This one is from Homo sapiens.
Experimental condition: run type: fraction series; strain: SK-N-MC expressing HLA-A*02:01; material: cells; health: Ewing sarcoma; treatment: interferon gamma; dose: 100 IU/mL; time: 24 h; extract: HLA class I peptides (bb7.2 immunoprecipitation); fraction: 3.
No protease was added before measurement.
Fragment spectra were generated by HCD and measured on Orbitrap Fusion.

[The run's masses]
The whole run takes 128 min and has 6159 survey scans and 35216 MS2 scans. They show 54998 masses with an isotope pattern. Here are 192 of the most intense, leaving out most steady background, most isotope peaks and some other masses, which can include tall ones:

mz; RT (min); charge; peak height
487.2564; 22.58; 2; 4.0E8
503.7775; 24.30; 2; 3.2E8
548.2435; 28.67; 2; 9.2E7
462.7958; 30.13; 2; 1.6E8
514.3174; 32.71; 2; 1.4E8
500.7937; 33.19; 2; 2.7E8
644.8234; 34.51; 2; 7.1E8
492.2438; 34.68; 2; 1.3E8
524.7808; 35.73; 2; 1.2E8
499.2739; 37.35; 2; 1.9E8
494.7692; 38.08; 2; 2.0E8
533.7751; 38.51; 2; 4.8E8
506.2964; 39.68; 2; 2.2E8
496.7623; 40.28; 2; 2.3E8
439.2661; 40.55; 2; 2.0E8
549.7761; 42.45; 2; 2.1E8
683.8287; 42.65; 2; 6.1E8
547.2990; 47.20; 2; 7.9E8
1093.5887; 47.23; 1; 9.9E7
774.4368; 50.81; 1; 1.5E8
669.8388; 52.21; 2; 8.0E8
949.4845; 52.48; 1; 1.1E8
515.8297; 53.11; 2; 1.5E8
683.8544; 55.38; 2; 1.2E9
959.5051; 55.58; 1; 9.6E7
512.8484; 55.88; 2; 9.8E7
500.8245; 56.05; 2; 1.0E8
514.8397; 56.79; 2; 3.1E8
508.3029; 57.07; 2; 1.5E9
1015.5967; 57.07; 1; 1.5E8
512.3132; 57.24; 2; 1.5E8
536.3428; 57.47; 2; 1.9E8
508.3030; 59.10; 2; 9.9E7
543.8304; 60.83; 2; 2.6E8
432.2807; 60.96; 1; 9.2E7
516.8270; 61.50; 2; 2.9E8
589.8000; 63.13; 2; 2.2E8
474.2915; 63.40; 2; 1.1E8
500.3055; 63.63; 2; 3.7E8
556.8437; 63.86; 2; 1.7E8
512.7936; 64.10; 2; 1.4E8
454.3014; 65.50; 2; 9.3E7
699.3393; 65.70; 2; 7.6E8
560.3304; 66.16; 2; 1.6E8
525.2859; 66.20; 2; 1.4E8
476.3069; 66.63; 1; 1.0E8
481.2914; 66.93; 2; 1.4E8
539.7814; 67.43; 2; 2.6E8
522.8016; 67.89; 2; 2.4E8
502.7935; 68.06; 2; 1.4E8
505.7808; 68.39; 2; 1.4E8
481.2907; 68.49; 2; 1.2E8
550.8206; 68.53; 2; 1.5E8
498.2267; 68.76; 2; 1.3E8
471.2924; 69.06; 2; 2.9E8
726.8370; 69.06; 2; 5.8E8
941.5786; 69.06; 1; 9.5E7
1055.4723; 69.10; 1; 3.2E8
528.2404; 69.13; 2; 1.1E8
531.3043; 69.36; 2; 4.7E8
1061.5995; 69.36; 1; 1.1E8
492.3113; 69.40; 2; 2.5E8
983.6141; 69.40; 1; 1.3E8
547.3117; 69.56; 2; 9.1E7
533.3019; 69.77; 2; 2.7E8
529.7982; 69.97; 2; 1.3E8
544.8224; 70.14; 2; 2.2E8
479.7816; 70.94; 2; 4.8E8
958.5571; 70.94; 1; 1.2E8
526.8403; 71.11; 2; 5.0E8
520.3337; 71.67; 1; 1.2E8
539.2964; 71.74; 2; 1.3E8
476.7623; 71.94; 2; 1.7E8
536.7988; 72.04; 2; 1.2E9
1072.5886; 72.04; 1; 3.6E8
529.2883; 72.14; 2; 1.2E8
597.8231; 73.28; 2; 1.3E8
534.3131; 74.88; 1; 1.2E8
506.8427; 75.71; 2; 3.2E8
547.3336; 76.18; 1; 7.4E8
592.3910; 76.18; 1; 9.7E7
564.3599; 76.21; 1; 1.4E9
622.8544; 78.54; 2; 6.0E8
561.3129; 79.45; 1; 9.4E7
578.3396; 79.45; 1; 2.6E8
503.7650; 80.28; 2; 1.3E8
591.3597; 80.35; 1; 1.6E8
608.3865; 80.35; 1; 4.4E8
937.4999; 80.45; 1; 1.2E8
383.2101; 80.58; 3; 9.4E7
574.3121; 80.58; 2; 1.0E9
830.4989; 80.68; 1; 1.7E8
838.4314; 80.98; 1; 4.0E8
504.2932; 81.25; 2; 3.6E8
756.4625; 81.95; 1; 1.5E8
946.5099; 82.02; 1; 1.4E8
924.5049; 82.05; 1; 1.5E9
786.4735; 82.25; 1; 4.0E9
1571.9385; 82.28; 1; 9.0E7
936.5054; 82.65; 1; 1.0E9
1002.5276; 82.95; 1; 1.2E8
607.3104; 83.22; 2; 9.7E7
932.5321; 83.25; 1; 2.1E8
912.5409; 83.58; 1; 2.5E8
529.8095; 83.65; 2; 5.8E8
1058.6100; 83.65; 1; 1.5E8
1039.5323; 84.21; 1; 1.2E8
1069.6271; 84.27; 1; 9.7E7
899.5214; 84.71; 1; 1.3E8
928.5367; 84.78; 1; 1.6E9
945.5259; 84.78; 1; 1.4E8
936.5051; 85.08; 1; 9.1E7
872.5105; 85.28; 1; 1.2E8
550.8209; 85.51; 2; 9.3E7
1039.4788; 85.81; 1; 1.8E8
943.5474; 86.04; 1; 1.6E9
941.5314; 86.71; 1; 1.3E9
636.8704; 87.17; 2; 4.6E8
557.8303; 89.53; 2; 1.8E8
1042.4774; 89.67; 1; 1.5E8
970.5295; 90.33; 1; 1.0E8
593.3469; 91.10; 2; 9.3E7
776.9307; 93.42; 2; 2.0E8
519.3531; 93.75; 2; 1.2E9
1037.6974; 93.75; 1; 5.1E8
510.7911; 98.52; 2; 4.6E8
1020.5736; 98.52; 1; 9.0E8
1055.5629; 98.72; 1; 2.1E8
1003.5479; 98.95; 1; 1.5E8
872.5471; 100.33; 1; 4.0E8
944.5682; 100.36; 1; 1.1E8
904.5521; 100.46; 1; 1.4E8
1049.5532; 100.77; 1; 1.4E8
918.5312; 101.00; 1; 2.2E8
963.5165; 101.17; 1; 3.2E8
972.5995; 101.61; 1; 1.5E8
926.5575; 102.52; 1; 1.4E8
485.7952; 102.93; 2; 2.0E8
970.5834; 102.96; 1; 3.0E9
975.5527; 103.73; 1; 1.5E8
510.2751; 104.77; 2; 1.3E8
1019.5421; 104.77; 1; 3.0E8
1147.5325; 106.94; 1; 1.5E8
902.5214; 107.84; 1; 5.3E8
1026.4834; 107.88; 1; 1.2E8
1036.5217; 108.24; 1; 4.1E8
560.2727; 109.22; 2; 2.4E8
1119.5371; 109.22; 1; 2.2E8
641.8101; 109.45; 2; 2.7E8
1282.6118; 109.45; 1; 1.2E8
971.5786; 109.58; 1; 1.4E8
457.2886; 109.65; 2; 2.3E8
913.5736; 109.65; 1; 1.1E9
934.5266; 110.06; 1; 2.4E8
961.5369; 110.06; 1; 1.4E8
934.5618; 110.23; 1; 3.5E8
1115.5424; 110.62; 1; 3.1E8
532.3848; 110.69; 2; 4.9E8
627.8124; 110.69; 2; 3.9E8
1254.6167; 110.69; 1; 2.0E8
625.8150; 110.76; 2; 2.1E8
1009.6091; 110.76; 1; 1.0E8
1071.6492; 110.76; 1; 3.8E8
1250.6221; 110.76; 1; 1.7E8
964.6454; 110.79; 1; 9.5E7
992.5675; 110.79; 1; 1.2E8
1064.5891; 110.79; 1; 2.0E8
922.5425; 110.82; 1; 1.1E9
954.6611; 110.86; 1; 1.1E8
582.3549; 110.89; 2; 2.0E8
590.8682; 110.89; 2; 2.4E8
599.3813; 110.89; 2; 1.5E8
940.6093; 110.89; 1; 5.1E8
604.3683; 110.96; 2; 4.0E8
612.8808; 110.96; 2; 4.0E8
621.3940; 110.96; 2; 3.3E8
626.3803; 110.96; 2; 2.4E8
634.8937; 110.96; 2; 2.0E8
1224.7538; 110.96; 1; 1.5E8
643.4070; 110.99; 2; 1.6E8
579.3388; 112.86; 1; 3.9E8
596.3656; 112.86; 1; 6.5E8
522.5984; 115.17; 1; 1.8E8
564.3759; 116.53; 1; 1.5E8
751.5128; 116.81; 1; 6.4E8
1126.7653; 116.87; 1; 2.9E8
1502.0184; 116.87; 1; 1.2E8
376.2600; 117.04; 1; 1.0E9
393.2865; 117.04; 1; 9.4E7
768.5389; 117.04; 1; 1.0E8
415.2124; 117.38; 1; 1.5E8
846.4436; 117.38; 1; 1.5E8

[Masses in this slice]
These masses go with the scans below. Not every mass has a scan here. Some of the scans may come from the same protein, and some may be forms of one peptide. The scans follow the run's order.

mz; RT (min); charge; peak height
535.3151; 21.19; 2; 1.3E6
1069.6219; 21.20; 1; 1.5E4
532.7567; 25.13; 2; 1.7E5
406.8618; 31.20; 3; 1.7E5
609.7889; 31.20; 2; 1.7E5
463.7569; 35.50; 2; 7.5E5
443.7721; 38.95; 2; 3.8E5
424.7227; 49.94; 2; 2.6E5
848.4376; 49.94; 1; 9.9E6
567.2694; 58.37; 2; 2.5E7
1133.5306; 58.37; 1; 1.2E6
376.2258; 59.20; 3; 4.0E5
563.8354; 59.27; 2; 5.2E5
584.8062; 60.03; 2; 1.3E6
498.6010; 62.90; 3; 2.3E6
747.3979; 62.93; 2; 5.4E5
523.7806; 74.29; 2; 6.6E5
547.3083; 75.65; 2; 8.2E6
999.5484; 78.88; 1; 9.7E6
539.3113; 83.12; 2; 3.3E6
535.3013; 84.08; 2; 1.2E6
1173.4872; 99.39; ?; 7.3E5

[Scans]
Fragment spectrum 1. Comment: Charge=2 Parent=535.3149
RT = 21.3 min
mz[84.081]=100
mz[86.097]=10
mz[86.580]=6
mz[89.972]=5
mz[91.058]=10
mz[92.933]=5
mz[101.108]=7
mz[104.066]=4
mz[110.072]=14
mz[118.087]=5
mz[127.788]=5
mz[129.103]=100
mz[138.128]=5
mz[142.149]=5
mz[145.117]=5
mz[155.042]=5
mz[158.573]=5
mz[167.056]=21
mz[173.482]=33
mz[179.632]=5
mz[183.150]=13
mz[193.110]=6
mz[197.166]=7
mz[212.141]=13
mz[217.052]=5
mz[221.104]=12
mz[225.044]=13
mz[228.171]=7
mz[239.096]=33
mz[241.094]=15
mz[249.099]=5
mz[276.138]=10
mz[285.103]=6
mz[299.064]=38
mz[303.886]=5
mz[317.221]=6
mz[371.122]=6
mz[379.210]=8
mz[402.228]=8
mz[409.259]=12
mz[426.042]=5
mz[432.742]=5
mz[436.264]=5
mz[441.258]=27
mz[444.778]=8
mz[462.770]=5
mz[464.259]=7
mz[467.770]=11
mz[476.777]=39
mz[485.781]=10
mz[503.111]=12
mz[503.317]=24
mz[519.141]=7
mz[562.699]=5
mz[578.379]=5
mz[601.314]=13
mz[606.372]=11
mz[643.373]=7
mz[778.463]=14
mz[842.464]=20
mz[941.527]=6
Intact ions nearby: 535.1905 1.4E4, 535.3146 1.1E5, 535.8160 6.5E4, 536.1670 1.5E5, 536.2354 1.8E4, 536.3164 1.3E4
Peak annotations:
- y1 +V, 118.087
- y3 +KA, 317.221
- y4 +M[Oxidation], 464.259
- y5 +H, 601.314
- y7 +LQ, 842.464
- y8 +V, 941.527
- b2 +KV, 228.171
- b5 +LQH, 606.372
- b7++ +M[Oxidation]K, 441.258
- b8++ +A, 476.777
- y7-CH4SO, 778.463
- b7-NH3++, 432.742
- b8-H2O++, 467.770
- a1, 101.108
- a5, 578.379
- p-CH4SO++, 503.317
- int. LQH, 379.210
- imm. K-NH3, 84.081
- imm. L/I, 86.097
- imm. H, 110.072
ID: KVLQHM[Oxidation]KAV
Certainty: 99%
Protein: Leucine-rich repeat-containing protein 59 (LRRC59, Q96AG4)

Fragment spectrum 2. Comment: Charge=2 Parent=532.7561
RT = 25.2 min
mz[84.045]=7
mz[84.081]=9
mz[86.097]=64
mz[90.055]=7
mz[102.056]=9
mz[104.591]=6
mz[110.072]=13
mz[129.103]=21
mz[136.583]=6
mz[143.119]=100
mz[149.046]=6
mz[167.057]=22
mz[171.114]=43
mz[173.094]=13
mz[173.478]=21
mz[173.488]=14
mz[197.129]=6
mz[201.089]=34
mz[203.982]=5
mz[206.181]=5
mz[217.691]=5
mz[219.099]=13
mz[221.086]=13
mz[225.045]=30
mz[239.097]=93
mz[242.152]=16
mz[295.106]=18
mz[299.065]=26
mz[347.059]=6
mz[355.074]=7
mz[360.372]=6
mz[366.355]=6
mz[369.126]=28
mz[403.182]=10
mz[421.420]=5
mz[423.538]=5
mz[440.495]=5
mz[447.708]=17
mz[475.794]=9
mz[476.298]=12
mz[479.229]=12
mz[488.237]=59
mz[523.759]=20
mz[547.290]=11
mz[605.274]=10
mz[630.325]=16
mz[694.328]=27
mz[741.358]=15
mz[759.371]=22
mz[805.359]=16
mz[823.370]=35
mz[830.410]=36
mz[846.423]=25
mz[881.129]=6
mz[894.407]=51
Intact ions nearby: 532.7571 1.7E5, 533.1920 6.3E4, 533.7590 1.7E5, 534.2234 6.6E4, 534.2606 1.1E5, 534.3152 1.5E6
Peak annotations:
- y1 +A, 90.055
- y2 +E, 219.099
- y5 +RTA, 547.290
- y6 +M[Oxidation], 694.328
- y7 +E, 823.370
- y8 +A, 894.407
- y8++, 447.708
- b2 +GL, 171.114
- b3 +A, 242.152
- b8, 846.423
- b9++ +E, 488.237
- y2-H2O, 201.089
- y6-CH4SO, 630.325
- y7-CH4SO, 759.371
- y7-H2O, 805.359
- y7-H2O++, 403.182
- y8-CH4SO, 830.410
- b9-H2O++, 479.229
- a2, 143.119
- p-H2O++, 523.759
- int. TA, 173.094
- imm. E-H2O, 84.045
- imm. L/I, 86.097
- imm. E, 102.056
ID: GLAEM[Oxidation]RTAEA
Certainty: 99%
Protein: Ubiquitin thioesterase otulin (OTULIN, Q96BN8)

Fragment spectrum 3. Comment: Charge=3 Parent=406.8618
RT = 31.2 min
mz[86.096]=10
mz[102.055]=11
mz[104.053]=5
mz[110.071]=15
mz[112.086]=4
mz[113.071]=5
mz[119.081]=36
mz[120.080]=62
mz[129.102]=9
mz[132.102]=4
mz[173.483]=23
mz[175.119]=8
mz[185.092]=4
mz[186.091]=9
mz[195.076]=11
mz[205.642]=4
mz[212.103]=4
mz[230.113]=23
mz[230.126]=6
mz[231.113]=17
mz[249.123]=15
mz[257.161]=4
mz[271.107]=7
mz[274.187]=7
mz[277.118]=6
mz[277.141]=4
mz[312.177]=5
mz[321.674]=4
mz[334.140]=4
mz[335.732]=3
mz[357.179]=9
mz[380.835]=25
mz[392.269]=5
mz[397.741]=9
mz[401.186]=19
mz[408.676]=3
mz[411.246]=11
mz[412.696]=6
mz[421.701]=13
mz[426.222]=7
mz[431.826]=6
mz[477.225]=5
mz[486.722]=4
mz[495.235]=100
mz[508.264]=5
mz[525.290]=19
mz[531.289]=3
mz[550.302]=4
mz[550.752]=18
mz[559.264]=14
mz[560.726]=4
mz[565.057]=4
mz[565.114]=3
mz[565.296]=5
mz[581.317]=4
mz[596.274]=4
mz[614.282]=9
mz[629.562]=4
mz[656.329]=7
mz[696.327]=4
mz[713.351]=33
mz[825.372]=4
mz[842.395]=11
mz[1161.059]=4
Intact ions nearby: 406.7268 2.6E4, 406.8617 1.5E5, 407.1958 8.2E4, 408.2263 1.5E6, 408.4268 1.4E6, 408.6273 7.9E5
Peak annotations:
- y2 +RV, 274.187
- y3 +H, 411.246
- y4 +N, 525.290
- y5 +M, 656.329
- y6 +G, 713.351
- y6++, 357.179
- y7 +E, 842.395
- y7++, 421.701
- y8++ +F, 495.235
- y9++ +Q, 559.264
- b2 +TQ, 230.113
- y2-NH3, 257.161
- y4-NH3, 508.264
- y6-NH3, 696.327
- y7-NH3, 825.372
- y7-H2O++, 412.696
- y8-NH3++, 486.722
- y9-NH3++, 550.752
- b2-H2O, 212.103
- p-NH3+++, 401.186
- int. FE-CO, 249.123
- int. FE, 277.118
- int. FEG, 334.140
- imm. E, 102.055
- imm. M, 104.053
- imm. H, 110.071
- imm. R-NH3, 112.086
- imm. F, 120.080
ID: TQFEGMNHRV
Certainty: 99%
Protein: Nesprin-2 (SYNE2, Q8WXH0)

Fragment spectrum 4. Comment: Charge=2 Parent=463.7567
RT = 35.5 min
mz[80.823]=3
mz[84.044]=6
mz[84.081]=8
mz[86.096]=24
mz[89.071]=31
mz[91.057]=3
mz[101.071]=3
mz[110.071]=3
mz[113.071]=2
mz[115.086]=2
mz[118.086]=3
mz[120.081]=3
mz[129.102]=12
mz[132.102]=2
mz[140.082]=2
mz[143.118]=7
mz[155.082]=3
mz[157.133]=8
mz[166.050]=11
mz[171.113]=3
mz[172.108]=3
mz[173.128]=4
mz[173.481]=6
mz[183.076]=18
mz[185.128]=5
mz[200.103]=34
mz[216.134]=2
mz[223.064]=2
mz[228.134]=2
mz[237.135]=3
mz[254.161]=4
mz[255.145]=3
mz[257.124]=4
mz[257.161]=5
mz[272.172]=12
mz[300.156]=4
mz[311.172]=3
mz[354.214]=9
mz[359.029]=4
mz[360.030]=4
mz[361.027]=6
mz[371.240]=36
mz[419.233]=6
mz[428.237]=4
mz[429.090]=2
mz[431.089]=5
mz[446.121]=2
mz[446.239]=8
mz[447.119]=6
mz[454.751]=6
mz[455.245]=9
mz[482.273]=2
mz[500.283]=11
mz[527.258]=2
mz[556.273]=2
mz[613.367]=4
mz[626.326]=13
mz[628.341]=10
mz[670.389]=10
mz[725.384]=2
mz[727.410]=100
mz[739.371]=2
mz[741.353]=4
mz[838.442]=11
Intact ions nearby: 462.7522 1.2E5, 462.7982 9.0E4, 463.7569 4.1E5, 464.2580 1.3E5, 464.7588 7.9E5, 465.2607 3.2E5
Peak annotations:
- y1 +V, 118.086
- y3 +PR, 371.240
- y4 +E, 500.283
- y5 +L, 613.367
- y6 +G, 670.389
- y7 +G, 727.410
- y8++ +Q, 428.237
- b2 +AQ, 200.103
- b3 +G, 257.124
- b6 +GLE, 556.273
- y2-NH3, 257.161
- y3-NH3, 354.214
- y4-H2O, 482.273
- y8-NH3, 838.442
- y8-H2O++, 419.233
- b2-NH3, 183.076
- a2, 172.108
- p-H2O++, 454.751
- p-NH3++, 455.245
- int. GL-CO, 143.118
- int. GL, 171.113
- int. GGL, 228.134
- int. PR, 254.161
- int. GLE, 300.156
- imm. E-H2O, 84.044
- imm. L/I, 86.096
- imm. Q, 101.071
ID: AQGGLEPRV
Certainty: 99%
Protein: Nesprin-2 (SYNE2, Q8WXH0)

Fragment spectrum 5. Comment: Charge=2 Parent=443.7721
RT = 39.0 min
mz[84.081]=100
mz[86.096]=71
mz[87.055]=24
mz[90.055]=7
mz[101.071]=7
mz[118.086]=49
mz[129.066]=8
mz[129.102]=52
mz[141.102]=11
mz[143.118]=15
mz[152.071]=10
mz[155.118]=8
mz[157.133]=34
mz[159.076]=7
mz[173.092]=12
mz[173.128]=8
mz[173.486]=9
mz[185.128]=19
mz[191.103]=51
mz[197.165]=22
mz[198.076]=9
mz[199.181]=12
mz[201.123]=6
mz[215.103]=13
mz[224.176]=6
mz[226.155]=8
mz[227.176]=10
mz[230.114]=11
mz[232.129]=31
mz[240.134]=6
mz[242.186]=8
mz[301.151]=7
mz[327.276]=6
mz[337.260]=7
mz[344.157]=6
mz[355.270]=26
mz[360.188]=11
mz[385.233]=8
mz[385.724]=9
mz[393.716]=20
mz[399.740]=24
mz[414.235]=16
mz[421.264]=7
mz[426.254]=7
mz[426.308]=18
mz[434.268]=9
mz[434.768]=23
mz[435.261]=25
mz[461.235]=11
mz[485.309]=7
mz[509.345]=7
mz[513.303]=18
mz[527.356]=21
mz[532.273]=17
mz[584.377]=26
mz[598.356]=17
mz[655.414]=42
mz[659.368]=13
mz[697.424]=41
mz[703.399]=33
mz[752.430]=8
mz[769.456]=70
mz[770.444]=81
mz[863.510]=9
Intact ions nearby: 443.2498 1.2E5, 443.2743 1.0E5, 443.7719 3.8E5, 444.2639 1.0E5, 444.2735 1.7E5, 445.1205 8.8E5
Peak annotations:
- y1 +V, 118.086
- y2 +N, 232.129
- y4 +GA, 360.188
- y5 +T, 461.235
- y6 +A, 532.273
- b2 +KI, 242.186
- b3 +L, 355.270
- b4 +A, 426.308
- b5 +T, 527.356
- b6 +G, 584.377
- b7 +A, 655.414
- b8 +N, 769.456
- b8++, 385.233
- y2-NH3, 215.103
- b2-H2O, 224.176
- b3-H2O, 337.260
- b5-H2O, 509.345
- b8-NH3, 752.430
- a3, 327.276
- p-H2O++, 434.768
- p-NH3++, 435.261
- int. ATG, 230.114
- int. ATGA, 301.151
- int. TGAN, 344.157
- imm. K-NH3, 84.081
- imm. L/I, 86.096
- imm. N, 87.055
ID: KILATGANV
Certainty: 99%
Protein: T-complex protein 1 subunit alpha (TCP1, P17987)

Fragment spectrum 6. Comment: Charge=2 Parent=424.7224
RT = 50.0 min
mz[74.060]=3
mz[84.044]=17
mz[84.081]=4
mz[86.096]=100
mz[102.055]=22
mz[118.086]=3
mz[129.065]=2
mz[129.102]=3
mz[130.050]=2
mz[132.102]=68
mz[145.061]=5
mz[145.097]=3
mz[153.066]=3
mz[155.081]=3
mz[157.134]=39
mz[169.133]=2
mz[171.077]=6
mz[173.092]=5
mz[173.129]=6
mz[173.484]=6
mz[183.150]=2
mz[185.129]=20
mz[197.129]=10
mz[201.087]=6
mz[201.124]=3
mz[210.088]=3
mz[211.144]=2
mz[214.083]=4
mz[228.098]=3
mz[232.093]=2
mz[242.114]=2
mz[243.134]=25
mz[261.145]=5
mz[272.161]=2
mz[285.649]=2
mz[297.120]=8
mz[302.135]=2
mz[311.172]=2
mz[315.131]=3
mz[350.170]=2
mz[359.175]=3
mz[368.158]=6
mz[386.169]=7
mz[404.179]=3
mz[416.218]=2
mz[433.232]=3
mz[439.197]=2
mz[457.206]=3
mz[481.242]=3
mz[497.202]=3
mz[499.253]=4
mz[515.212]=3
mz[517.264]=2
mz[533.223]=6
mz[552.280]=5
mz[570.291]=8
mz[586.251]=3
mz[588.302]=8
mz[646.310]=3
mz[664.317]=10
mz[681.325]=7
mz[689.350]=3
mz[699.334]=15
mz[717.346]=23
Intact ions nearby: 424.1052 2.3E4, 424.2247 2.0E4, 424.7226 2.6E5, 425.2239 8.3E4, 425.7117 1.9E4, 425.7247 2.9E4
Peak annotations:
- y1 +L, 132.102
- y2 +E, 261.145
- y4 +TA, 433.232
- y7 +SGS, 664.317
- b2 +AL, 185.129
- b3 +S, 272.161
- b5 +GS, 416.218
- b6 +T, 517.264
- b7 +A, 588.302
- b8 +E, 717.346
- y2-H2O, 243.134
- y7-H2O, 646.310
- b4-H2O, 311.172
- b6-H2O, 499.253
- b7-H2O, 570.291
- b8-H2O, 699.334
- a2, 157.134
- a8, 689.350
- int. SG, 145.061
- int. TA-CO, 145.097
- int. TA-H2O, 155.081
- int. TA, 173.092
- int. LS-CO, 173.129
- int. AE, 201.087
- int. LS, 201.124
- int. SGS-H2O, 214.083
- int. SGS, 232.093
- int. TAE, 302.135
- imm. T, 74.060
- imm. E-H2O, 84.044
- imm. L/I, 86.096
- imm. E, 102.055
ID: ALSGSTAEL
Certainty: 99%
Protein: Nesprin-2 (SYNE2, Q8WXH0)

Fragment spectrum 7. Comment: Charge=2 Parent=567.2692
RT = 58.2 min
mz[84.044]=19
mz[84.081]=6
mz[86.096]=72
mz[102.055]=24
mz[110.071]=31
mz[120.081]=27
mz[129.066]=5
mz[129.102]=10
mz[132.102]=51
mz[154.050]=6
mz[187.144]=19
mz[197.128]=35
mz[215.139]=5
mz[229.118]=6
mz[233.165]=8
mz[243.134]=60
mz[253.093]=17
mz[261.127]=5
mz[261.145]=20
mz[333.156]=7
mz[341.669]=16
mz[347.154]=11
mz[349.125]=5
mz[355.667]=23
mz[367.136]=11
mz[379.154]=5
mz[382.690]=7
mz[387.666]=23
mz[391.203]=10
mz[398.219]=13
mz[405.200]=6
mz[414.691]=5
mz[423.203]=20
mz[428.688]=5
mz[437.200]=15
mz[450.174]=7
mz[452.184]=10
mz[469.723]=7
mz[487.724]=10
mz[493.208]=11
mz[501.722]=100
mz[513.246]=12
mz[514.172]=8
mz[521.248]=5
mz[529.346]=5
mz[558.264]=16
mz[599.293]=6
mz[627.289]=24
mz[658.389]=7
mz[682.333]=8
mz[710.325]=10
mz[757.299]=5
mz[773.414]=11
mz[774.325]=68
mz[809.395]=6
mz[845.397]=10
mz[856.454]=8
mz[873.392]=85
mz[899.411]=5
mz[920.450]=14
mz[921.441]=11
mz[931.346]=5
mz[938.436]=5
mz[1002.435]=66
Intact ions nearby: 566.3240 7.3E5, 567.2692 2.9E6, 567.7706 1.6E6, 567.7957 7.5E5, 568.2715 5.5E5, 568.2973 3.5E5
Peak annotations:
- y1 +I, 132.102
- y2 +E, 261.145
- b3 +FLH, 398.219
- b4 +D, 513.246
- b5 +N, 627.289
- b6 +M[Oxidation], 774.325
- b6++, 387.666
- b7 +V, 873.392
- b7++, 437.200
- b8 +E, 1002.435
- b8++, 501.722
- y2-H2O, 243.134
- b6-CH4SO, 710.325
- b6-NH3, 757.299
- b6-NH3++, 379.154
- b7-CH4SO, 809.395
- b7-NH3++, 428.688
- b8-CH4SO, 938.436
- b8-NH3++, 493.208
- a2, 233.165
- a5, 599.293
- a7, 845.397
- p-H2O++, 558.264
- int. VE, 229.118
- int. HD, 253.093
- int. HDN, 367.136
- int. HDNM[Oxidation], 514.172
- imm. E-H2O, 84.044
- imm. L/I, 86.096
- imm. E, 102.055
- imm. H, 110.071
- imm. F, 120.081
ID: FLHDNM[Oxidation]VEI
Certainty: 99%
Protein: DNA ligase 3 (LIG3, P49916)
Apparently also in the isolation window: TLM[Oxidation]DEGLRLA (2+, m/z 567.80): b2 215.139, y5 529.346, y6 658.389, y7 773.414, y8 920.450

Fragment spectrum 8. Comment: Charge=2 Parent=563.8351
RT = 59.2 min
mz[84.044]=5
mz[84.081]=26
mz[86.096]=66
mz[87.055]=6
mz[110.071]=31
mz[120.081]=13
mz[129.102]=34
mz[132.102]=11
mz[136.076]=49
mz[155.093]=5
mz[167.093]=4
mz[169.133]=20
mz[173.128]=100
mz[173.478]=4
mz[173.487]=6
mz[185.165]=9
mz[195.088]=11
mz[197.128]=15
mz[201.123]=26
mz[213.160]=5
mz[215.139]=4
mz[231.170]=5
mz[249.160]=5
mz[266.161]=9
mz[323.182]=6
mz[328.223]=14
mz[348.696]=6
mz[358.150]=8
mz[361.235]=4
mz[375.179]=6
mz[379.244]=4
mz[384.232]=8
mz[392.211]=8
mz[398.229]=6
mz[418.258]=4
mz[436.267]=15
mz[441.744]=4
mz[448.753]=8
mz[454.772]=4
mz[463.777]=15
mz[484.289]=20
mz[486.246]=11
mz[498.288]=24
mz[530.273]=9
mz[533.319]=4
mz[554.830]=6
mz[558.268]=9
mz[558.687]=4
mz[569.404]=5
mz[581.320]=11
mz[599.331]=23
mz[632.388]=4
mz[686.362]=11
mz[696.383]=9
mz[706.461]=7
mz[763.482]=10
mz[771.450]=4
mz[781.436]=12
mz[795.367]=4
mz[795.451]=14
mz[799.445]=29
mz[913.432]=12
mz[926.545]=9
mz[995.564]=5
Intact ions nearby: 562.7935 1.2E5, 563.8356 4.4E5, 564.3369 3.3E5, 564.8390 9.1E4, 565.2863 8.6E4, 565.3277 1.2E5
Peak annotations:
- y1 +I, 132.102
- y2 +V, 231.170
- y3 +P, 328.223
- y5 +KL, 569.404
- y6 +H, 706.461
- y7 +G, 763.482
- y8 +Y, 926.545
- y8++, 463.777
- b2 +SL, 201.123
- b5 +YGH, 558.268
- b6 +K, 686.362
- b7 +L, 799.445
- b8++ +P, 448.753
- b9 +V, 995.564
- b9++, 498.288
- y2-H2O, 213.160
- b7-H2O, 781.436
- a2, 173.128
- a5, 530.273
- a7, 771.450
- p-H2O++, 554.830
- int. GH-CO, 167.093
- int. PV-CO, 169.133
- int. GH, 195.088
- int. PV, 197.128
- int. HK, 266.161
- int. GHK, 323.182
- int. YGH, 358.150
- int. HKL, 379.244
- int. GHKL, 436.267
- int. YGHK, 486.246
- imm. K-NH3, 84.081
- imm. L/I, 86.096
- imm. H, 110.071
- imm. Y, 136.076
ID: SLYGHKLPVI
Certainty: 99%
Protein: WD repeat-containing protein 3 (WDR3, Q9UNX4)

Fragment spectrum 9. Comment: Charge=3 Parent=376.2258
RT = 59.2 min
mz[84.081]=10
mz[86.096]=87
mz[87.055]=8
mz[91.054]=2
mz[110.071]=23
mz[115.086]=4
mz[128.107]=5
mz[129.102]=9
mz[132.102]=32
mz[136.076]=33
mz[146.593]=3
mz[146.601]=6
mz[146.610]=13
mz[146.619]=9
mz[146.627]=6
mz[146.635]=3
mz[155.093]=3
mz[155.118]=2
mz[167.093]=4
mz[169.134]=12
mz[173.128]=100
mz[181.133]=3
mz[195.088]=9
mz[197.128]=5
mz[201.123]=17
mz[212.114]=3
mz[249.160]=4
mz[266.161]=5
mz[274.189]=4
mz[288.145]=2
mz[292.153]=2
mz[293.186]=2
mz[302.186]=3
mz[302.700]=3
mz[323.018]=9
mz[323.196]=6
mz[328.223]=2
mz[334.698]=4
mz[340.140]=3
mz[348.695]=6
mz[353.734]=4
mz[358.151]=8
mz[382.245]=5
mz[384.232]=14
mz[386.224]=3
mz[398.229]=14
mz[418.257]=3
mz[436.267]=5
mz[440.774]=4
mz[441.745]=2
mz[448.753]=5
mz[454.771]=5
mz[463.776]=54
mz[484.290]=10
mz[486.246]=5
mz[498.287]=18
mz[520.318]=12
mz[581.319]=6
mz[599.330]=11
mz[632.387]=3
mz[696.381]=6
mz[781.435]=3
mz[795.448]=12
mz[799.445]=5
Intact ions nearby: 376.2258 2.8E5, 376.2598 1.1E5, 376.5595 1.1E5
The same neutral mass as scan 8, in a different charge state and at about the same time. The peaks in common include scan 8's b2, b7, b8++, b9++, y1, y3 and y8++.
Peak annotations:
- y1 +I, 132.102
- y3 +PV, 328.223
- y6++ +HKL, 353.734
- y7++ +G, 382.245
- y8++ +Y, 463.776
- y9++ +L, 520.318
- b2 +SL, 201.123
- b7, 799.445
- b8++ +P, 448.753
- b9++ +V, 498.287
- b7-H2O, 781.435
- a2, 173.128
- int. GH-CO, 167.093
- int. PV-CO, 169.134
- int. GH, 195.088
- int. PV, 197.128
- int. HK, 266.161
- int. YGH, 358.151
- int. GHKL, 436.267
- int. YGHK, 486.246
- imm. K-NH3, 84.081
- imm. L/I, 86.096
- imm. H, 110.071
- imm. Y, 136.076
ID: SLYGHKLPVI
Certainty: 99%
Protein: WD repeat-containing protein 3 (WDR3, Q9UNX4)

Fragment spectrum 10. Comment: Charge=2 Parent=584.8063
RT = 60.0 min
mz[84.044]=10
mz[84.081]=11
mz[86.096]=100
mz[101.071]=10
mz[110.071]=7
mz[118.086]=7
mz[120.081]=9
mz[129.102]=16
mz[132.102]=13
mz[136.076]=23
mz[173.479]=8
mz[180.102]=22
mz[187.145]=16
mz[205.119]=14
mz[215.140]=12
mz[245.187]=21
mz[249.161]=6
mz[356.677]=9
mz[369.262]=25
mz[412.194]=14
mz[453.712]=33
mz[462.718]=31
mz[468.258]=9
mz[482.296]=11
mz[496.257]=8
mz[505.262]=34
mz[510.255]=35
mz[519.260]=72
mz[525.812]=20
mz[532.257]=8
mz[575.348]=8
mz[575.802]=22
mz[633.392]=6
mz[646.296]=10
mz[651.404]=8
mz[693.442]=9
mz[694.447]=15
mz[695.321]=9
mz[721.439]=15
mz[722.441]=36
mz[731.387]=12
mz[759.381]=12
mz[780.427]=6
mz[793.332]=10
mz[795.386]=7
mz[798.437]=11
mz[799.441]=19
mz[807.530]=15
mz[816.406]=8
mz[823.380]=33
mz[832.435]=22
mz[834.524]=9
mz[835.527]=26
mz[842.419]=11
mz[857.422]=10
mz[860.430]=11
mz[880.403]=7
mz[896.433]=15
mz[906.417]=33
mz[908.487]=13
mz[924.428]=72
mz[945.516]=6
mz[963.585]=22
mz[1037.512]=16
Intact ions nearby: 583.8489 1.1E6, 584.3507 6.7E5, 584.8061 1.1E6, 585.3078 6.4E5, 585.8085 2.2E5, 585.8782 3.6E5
Peak annotations:
- y1 +L, 132.102
- y2 +L, 245.187
- y7, 908.487
- b4, 532.257
- b5 +Y, 695.321
- b6 +Q, 823.380
- b6++, 412.194
- b7 +T, 924.428
- b7++, 462.718
- b8 +L, 1037.512
- b8++, 519.260
- b4-CH4SO, 468.258
- b6-CH4SO, 759.381
- b7-CH4SO, 860.430
- b7-H2O, 906.417
- b7-H2O++, 453.712
- b8-H2O++, 510.255
- a6, 795.386
- a7, 896.433
- p-H2O++, 575.802
- int. TL-CO, 187.145
- int. TL, 215.140
- imm. Q-NH3, 84.044
- imm. L/I, 86.096
- imm. Q, 101.071
- imm. Y, 136.076
ID: LM[Oxidation]DRYQTLL
Certainty: 99%
Protein: Nesprin-2 (SYNE2, Q8WXH0)
Apparently also in the isolation window: RVLPPSALQSV (2+, m/z 583.85): y1 118.086, y2 205.119, b3 369.262, b7 721.439, y8 798.437, b8 834.524

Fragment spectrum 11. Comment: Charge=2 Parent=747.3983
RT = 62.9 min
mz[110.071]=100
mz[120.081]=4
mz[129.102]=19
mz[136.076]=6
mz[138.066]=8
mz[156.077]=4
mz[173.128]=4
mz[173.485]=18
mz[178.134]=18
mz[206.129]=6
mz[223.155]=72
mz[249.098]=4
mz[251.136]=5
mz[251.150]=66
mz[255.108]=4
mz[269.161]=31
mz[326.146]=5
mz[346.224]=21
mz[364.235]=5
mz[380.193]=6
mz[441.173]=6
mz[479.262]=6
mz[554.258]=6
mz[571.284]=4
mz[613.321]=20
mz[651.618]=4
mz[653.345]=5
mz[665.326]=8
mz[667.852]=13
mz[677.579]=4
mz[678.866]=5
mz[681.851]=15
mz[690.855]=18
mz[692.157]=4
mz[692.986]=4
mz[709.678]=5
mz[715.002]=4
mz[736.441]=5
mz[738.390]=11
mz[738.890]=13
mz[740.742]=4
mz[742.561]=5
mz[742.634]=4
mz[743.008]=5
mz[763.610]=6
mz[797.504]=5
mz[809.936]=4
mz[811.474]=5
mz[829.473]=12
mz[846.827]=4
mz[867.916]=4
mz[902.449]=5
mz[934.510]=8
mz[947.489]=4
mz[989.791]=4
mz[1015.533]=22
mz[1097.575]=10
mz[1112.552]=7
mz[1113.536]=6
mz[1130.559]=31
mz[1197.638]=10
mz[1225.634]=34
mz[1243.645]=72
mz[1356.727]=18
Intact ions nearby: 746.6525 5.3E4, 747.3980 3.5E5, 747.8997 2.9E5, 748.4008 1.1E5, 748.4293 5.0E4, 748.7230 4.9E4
Peak annotations:
- y2 +HL, 269.161
- y6, 829.473
- y8 +AD, 1015.533
- y9 +D, 1130.559
- y10 +I, 1243.645
- y11 +L, 1356.727
- y11++, 678.866
- b2 +HL, 251.150
- b3 +I, 364.235
- b4 +D, 479.262
- b6 +AD, 665.326
- b8 +RI, 934.510
- b9 +Y, 1097.575
- b10 +Q, 1225.634
- b10++, 613.321
- b11++ +H, 681.851
- y3-NH3, 380.193
- y9-H2O, 1112.552
- y9-NH3, 1113.536
- b3-H2O, 346.224
- a2, 223.155
- a10, 1197.638
- p-H2O++, 738.390
- p-NH3++, 738.890
- imm. H, 110.071
- imm. Y, 136.076
ID: HLIDADRIYQHL
Certainty: 99%
Protein: Nesprin-2 (SYNE2, Q8WXH0)

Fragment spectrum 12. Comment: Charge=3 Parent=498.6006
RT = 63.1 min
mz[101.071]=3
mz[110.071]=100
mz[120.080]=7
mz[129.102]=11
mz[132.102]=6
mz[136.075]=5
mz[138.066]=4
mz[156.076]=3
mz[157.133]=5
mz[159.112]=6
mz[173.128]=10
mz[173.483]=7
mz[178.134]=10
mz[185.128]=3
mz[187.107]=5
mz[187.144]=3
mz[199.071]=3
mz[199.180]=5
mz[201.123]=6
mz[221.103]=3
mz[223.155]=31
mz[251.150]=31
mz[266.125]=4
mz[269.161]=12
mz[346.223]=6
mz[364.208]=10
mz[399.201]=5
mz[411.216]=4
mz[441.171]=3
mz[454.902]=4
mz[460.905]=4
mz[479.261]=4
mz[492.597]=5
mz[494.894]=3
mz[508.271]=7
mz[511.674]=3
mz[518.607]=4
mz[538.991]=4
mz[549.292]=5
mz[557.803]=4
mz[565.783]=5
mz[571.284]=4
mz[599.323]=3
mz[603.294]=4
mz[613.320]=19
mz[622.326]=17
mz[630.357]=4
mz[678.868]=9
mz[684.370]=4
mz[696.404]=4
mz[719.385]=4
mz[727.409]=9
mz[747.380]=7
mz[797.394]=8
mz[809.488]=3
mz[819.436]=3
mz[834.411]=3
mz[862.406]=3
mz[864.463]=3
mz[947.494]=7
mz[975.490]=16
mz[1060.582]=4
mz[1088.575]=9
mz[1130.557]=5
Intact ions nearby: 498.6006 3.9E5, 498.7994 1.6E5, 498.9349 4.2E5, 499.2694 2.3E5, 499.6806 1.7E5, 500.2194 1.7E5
Same neutral mass as scan 11, at another charge and at about the same time. Shared peaks include that scan's b2, b4, b10++, y2, y9 and y11++.
Peak annotations:
- y1 +L, 132.102
- y2 +H, 269.161
- y8++, 508.271
- y9 +D, 1130.557
- y9++, 565.783
- y10++ +I, 622.326
- y11++ +L, 678.868
- b2 +HL, 251.150
- b4 +ID, 479.261
- b7++ +ADR, 411.216
- b9++ +IY, 549.292
- b10++ +Q, 613.320
- b3-H2O, 346.223
- a2, 223.155
- p-H2O+++, 492.597
- int. QH, 266.125
- imm. Q, 101.071
- imm. H, 110.071
- imm. Y, 136.075
ID: HLIDADRIYQHL
Certainty: 99%
Protein: Nesprin-2 (SYNE2, Q8WXH0)

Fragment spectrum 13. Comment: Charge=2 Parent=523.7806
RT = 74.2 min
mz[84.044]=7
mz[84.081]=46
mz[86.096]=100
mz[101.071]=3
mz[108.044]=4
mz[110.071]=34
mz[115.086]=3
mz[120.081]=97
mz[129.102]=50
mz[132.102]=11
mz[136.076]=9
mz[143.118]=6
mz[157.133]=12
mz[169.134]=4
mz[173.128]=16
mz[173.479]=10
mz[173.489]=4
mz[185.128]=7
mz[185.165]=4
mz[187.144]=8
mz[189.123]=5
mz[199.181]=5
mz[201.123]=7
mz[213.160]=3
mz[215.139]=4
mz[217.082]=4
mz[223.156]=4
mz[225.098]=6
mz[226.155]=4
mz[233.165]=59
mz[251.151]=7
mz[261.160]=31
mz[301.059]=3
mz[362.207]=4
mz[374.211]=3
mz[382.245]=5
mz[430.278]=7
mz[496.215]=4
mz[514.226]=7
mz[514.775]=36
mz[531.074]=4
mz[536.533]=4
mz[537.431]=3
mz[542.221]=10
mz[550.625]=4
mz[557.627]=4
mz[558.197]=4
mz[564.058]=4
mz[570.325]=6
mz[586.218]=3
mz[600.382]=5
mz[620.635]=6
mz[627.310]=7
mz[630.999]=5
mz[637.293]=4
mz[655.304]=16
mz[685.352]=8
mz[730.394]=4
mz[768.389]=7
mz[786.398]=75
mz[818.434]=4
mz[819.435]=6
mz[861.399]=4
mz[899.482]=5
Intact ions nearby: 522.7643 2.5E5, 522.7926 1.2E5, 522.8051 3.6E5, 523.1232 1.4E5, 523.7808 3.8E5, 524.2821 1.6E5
Peak annotations:
- y1 +L, 132.102
- y3 +HL, 382.245
- y5 +TS, 570.325
- y6 +D, 685.352
- y7 +T, 786.398
- y8 +L, 899.482
- b2 +FL, 261.160
- b3 +T, 362.207
- y7-H2O, 768.389
- a2, 233.165
- p-H2O++, 514.775
- int. LT-CO, 187.144
- int. LT, 215.139
- int. TD, 217.082
- int. HL-CO, 223.156
- int. SH, 225.098
- int. HL, 251.151
- imm. L/I, 86.096
- imm. H, 110.071
- imm. F, 120.081
ID: FLTDTSHLL
Certainty: 99%
Protein: Nesprin-2 (SYNE2, Q8WXH0)

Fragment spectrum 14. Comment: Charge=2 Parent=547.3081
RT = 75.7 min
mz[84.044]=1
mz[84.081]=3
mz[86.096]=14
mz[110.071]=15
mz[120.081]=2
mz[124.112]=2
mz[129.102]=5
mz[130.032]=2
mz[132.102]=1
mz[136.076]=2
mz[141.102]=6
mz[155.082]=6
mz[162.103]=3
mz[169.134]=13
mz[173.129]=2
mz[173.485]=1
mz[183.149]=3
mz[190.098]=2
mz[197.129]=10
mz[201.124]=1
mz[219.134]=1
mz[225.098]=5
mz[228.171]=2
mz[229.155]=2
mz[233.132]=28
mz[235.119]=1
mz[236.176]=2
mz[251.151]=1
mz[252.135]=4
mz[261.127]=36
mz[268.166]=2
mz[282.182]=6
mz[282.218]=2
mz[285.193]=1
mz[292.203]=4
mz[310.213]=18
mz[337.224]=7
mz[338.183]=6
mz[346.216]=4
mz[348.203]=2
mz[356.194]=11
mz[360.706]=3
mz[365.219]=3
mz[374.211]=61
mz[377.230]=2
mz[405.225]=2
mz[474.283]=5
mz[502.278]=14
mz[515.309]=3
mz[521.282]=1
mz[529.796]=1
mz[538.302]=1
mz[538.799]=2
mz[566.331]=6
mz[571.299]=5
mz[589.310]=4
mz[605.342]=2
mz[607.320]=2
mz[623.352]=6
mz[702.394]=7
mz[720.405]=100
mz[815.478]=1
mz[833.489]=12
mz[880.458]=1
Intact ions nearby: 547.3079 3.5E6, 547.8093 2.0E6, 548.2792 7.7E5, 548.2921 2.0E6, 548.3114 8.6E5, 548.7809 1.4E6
Peak annotations:
- y1 +L, 132.102
- y2 +S, 219.134
- y3 +H, 356.194
- y5 +PL, 566.331
- y6 +G, 623.352
- y7 +P, 720.405
- y7++, 360.706
- y8 +L, 833.489
- b2 +M[Oxidation]L, 261.127
- b3 +L, 374.211
- y2-H2O, 201.124
- y3-H2O, 338.183
- y6-H2O, 605.342
- y7-H2O, 702.394
- y8-H2O, 815.478
- b2-CH4SO, 197.129
- b3-CH4SO, 310.213
- a2, 233.132
- a3, 346.216
- p-CH4SO++, 515.309
- p-H2O++, 538.302
- p-NH3++, 538.799
- int. PG, 155.082
- int. HS, 225.098
- int. LH, 251.151
- int. PGP, 252.135
- int. LPG, 268.166
- int. PLH, 348.203
- int. LPGP, 365.219
- int. GPLH, 405.225
- int. PGPLH, 502.278
- int. PGPLHS, 589.310
- imm. L/I, 86.096
- imm. H, 110.071
ID: M[Oxidation]LLPGPLHSL
Certainty: 99%
Protein: Nesprin-2 (SYNE2, Q8WXH0)

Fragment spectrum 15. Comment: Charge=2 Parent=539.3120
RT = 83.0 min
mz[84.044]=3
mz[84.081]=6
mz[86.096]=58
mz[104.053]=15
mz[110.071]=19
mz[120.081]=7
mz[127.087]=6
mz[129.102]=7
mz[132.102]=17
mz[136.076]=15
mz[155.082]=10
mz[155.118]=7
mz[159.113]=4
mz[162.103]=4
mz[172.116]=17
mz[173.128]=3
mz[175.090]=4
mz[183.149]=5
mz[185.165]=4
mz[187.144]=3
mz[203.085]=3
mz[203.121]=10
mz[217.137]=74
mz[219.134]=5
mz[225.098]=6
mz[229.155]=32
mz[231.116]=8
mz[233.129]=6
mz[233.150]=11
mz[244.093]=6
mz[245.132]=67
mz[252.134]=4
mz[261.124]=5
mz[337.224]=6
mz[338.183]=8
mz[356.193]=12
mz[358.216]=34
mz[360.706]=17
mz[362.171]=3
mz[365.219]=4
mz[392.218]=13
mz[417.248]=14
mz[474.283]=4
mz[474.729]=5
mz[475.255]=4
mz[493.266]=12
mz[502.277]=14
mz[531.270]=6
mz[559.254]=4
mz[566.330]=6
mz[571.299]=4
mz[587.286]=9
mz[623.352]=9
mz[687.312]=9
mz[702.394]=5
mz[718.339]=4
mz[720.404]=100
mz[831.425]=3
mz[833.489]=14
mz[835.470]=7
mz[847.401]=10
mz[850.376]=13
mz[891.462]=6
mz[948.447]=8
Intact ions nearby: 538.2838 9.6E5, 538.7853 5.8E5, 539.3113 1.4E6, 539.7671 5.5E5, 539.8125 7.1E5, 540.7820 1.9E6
Against scan 14, this peptide measures about 15.99 Da lighter. Shared peaks include that scan's y1, y2, y3, y5, y6, y7, y7++ and y8. Shifted by that mass: scan 14's b2 to 245.132, b3 to 358.216.
Peak annotations:
- y1 +L, 132.102
- y2 +S, 219.134
- y3 +H, 356.193
- y5 +PL, 566.330
- y6 +G, 623.352
- y7 +P, 720.404
- y7++, 360.706
- y8 +L, 833.489
- y8++, 417.248
- b2 +ML, 245.132
- b3 +L, 358.216
- y3-H2O, 338.183
- y7-H2O, 702.394
- a2, 217.137
- int. PG-CO, 127.087
- int. PG, 155.082
- int. HS, 225.098
- int. PGP, 252.134
- int. LPGP, 365.219
- int. PGPLH, 502.277
- imm. L/I, 86.096
- imm. M, 104.053
- imm. H, 110.071
ID: MLLPGPLHSL
Certainty: 99%
Protein: Nesprin-2 (SYNE2, Q8WXH0)
Apparently also in the isolation window: VMIGGEPYTL (2+, m/z 540.28): b2 231.116, y2 233.150, y4 493.266, b6 587.286, b8 847.401, b9 948.447

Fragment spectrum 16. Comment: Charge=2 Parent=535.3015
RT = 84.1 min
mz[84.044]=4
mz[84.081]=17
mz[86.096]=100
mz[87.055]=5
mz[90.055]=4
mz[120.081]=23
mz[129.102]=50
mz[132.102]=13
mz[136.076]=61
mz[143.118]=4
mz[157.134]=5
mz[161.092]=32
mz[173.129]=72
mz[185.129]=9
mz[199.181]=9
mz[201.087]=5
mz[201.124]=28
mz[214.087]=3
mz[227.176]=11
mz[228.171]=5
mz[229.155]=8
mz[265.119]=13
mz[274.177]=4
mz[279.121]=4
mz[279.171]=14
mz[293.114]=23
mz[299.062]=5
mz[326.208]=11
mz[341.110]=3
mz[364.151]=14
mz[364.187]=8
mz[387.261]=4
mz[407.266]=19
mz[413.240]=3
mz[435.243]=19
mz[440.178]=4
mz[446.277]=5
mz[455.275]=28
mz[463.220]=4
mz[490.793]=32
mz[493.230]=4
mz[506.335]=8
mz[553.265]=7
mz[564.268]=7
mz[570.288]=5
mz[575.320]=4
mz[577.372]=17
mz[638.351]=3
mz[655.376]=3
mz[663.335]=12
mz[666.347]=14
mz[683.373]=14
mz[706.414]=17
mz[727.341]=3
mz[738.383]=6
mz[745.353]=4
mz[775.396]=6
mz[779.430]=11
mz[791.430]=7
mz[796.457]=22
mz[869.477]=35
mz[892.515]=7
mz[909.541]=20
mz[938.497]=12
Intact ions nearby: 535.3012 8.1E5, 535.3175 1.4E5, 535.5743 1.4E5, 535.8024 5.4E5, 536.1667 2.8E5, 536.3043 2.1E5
Peak annotations:
- y1 +L, 132.102
- y2 +F, 279.171
- y3 +K, 407.266
- y4 +V, 506.335
- y5 +A, 577.372
- y6 +E, 706.414
- y7 +Y, 869.477
- y7++, 435.243
- b2 +SL, 201.124
- b3 +Y, 364.187
- b4 +E, 493.230
- b5 +A, 564.268
- b6 +V, 663.335
- b7 +K, 791.430
- b8 +F, 938.497
- a2, 173.129
- int. EA, 201.087
- int. VK, 228.171
- int. YE-CO, 265.119
- int. YE, 293.114
- int. YEA, 364.151
- int. AVKF, 446.277
- int. YEAV, 463.220
- imm. E-H2O, 84.044
- imm. K-NH3, 84.081
- imm. L/I, 86.096
- imm. F, 120.081
- imm. Y, 136.076
ID: SLYEAVKFL
Certainty: 99%
Protein: Ubiquitin thioesterase otulin (OTULIN, Q96BN8)

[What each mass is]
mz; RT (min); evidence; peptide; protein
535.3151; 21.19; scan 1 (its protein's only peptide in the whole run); KVLQHM[Oxidation]KAV; LRRC59 (rests on one peptide)
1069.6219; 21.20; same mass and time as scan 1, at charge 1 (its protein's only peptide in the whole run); KVLQHM[Oxidation]KAV; LRRC59 (rests on one peptide)
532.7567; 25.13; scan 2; GLAEM[Oxidation]RTAEA; OTULIN
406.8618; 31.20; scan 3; TQFEGMNHRV; SYNE2
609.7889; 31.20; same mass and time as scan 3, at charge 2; TQFEGMNHRV; SYNE2
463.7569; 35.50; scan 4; AQGGLEPRV; SYNE2
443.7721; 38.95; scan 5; KILATGANV; TCP1
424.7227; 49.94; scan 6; ALSGSTAEL; SYNE2
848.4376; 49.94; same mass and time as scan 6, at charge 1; ALSGSTAEL; SYNE2
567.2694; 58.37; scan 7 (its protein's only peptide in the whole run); FLHDNM[Oxidation]VEI; LIG3 (rests on one peptide)
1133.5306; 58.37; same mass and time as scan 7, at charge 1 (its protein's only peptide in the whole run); FLHDNM[Oxidation]VEI; LIG3 (rests on one peptide)
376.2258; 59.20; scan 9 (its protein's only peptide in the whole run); SLYGHKLPVI; WDR3 (rests on one peptide)
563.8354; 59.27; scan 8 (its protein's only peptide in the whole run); SLYGHKLPVI; WDR3 (rests on one peptide)
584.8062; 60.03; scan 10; LM[Oxidation]DRYQTLL; SYNE2
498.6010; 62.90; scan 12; HLIDADRIYQHL; SYNE2
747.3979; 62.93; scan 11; HLIDADRIYQHL; SYNE2
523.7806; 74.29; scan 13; FLTDTSHLL; SYNE2
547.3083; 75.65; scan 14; M[Oxidation]LLPGPLHSL; SYNE2
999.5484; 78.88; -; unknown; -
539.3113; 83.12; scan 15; MLLPGPLHSL; SYNE2
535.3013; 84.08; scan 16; SLYEAVKFL; OTULIN
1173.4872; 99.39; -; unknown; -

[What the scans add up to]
- Scans 2 and 16: 2 peptides of Ubiquitin thioesterase otulin (OTULIN, Q96BN8). These scans cover residues 201-210 and 227-235 of its 352 residues.
- Scans 3, 4, 6, 10, 11, 12, 13, 14 and 15: 7 peptides of Nesprin-2 (SYNE2, Q8WXH0). These scans cover residues 1250-1261, 1306-1315, 1742-1750, 2018-2026, 4219-4227, 5466-5475 and 5715-5723 of its 6885 residues.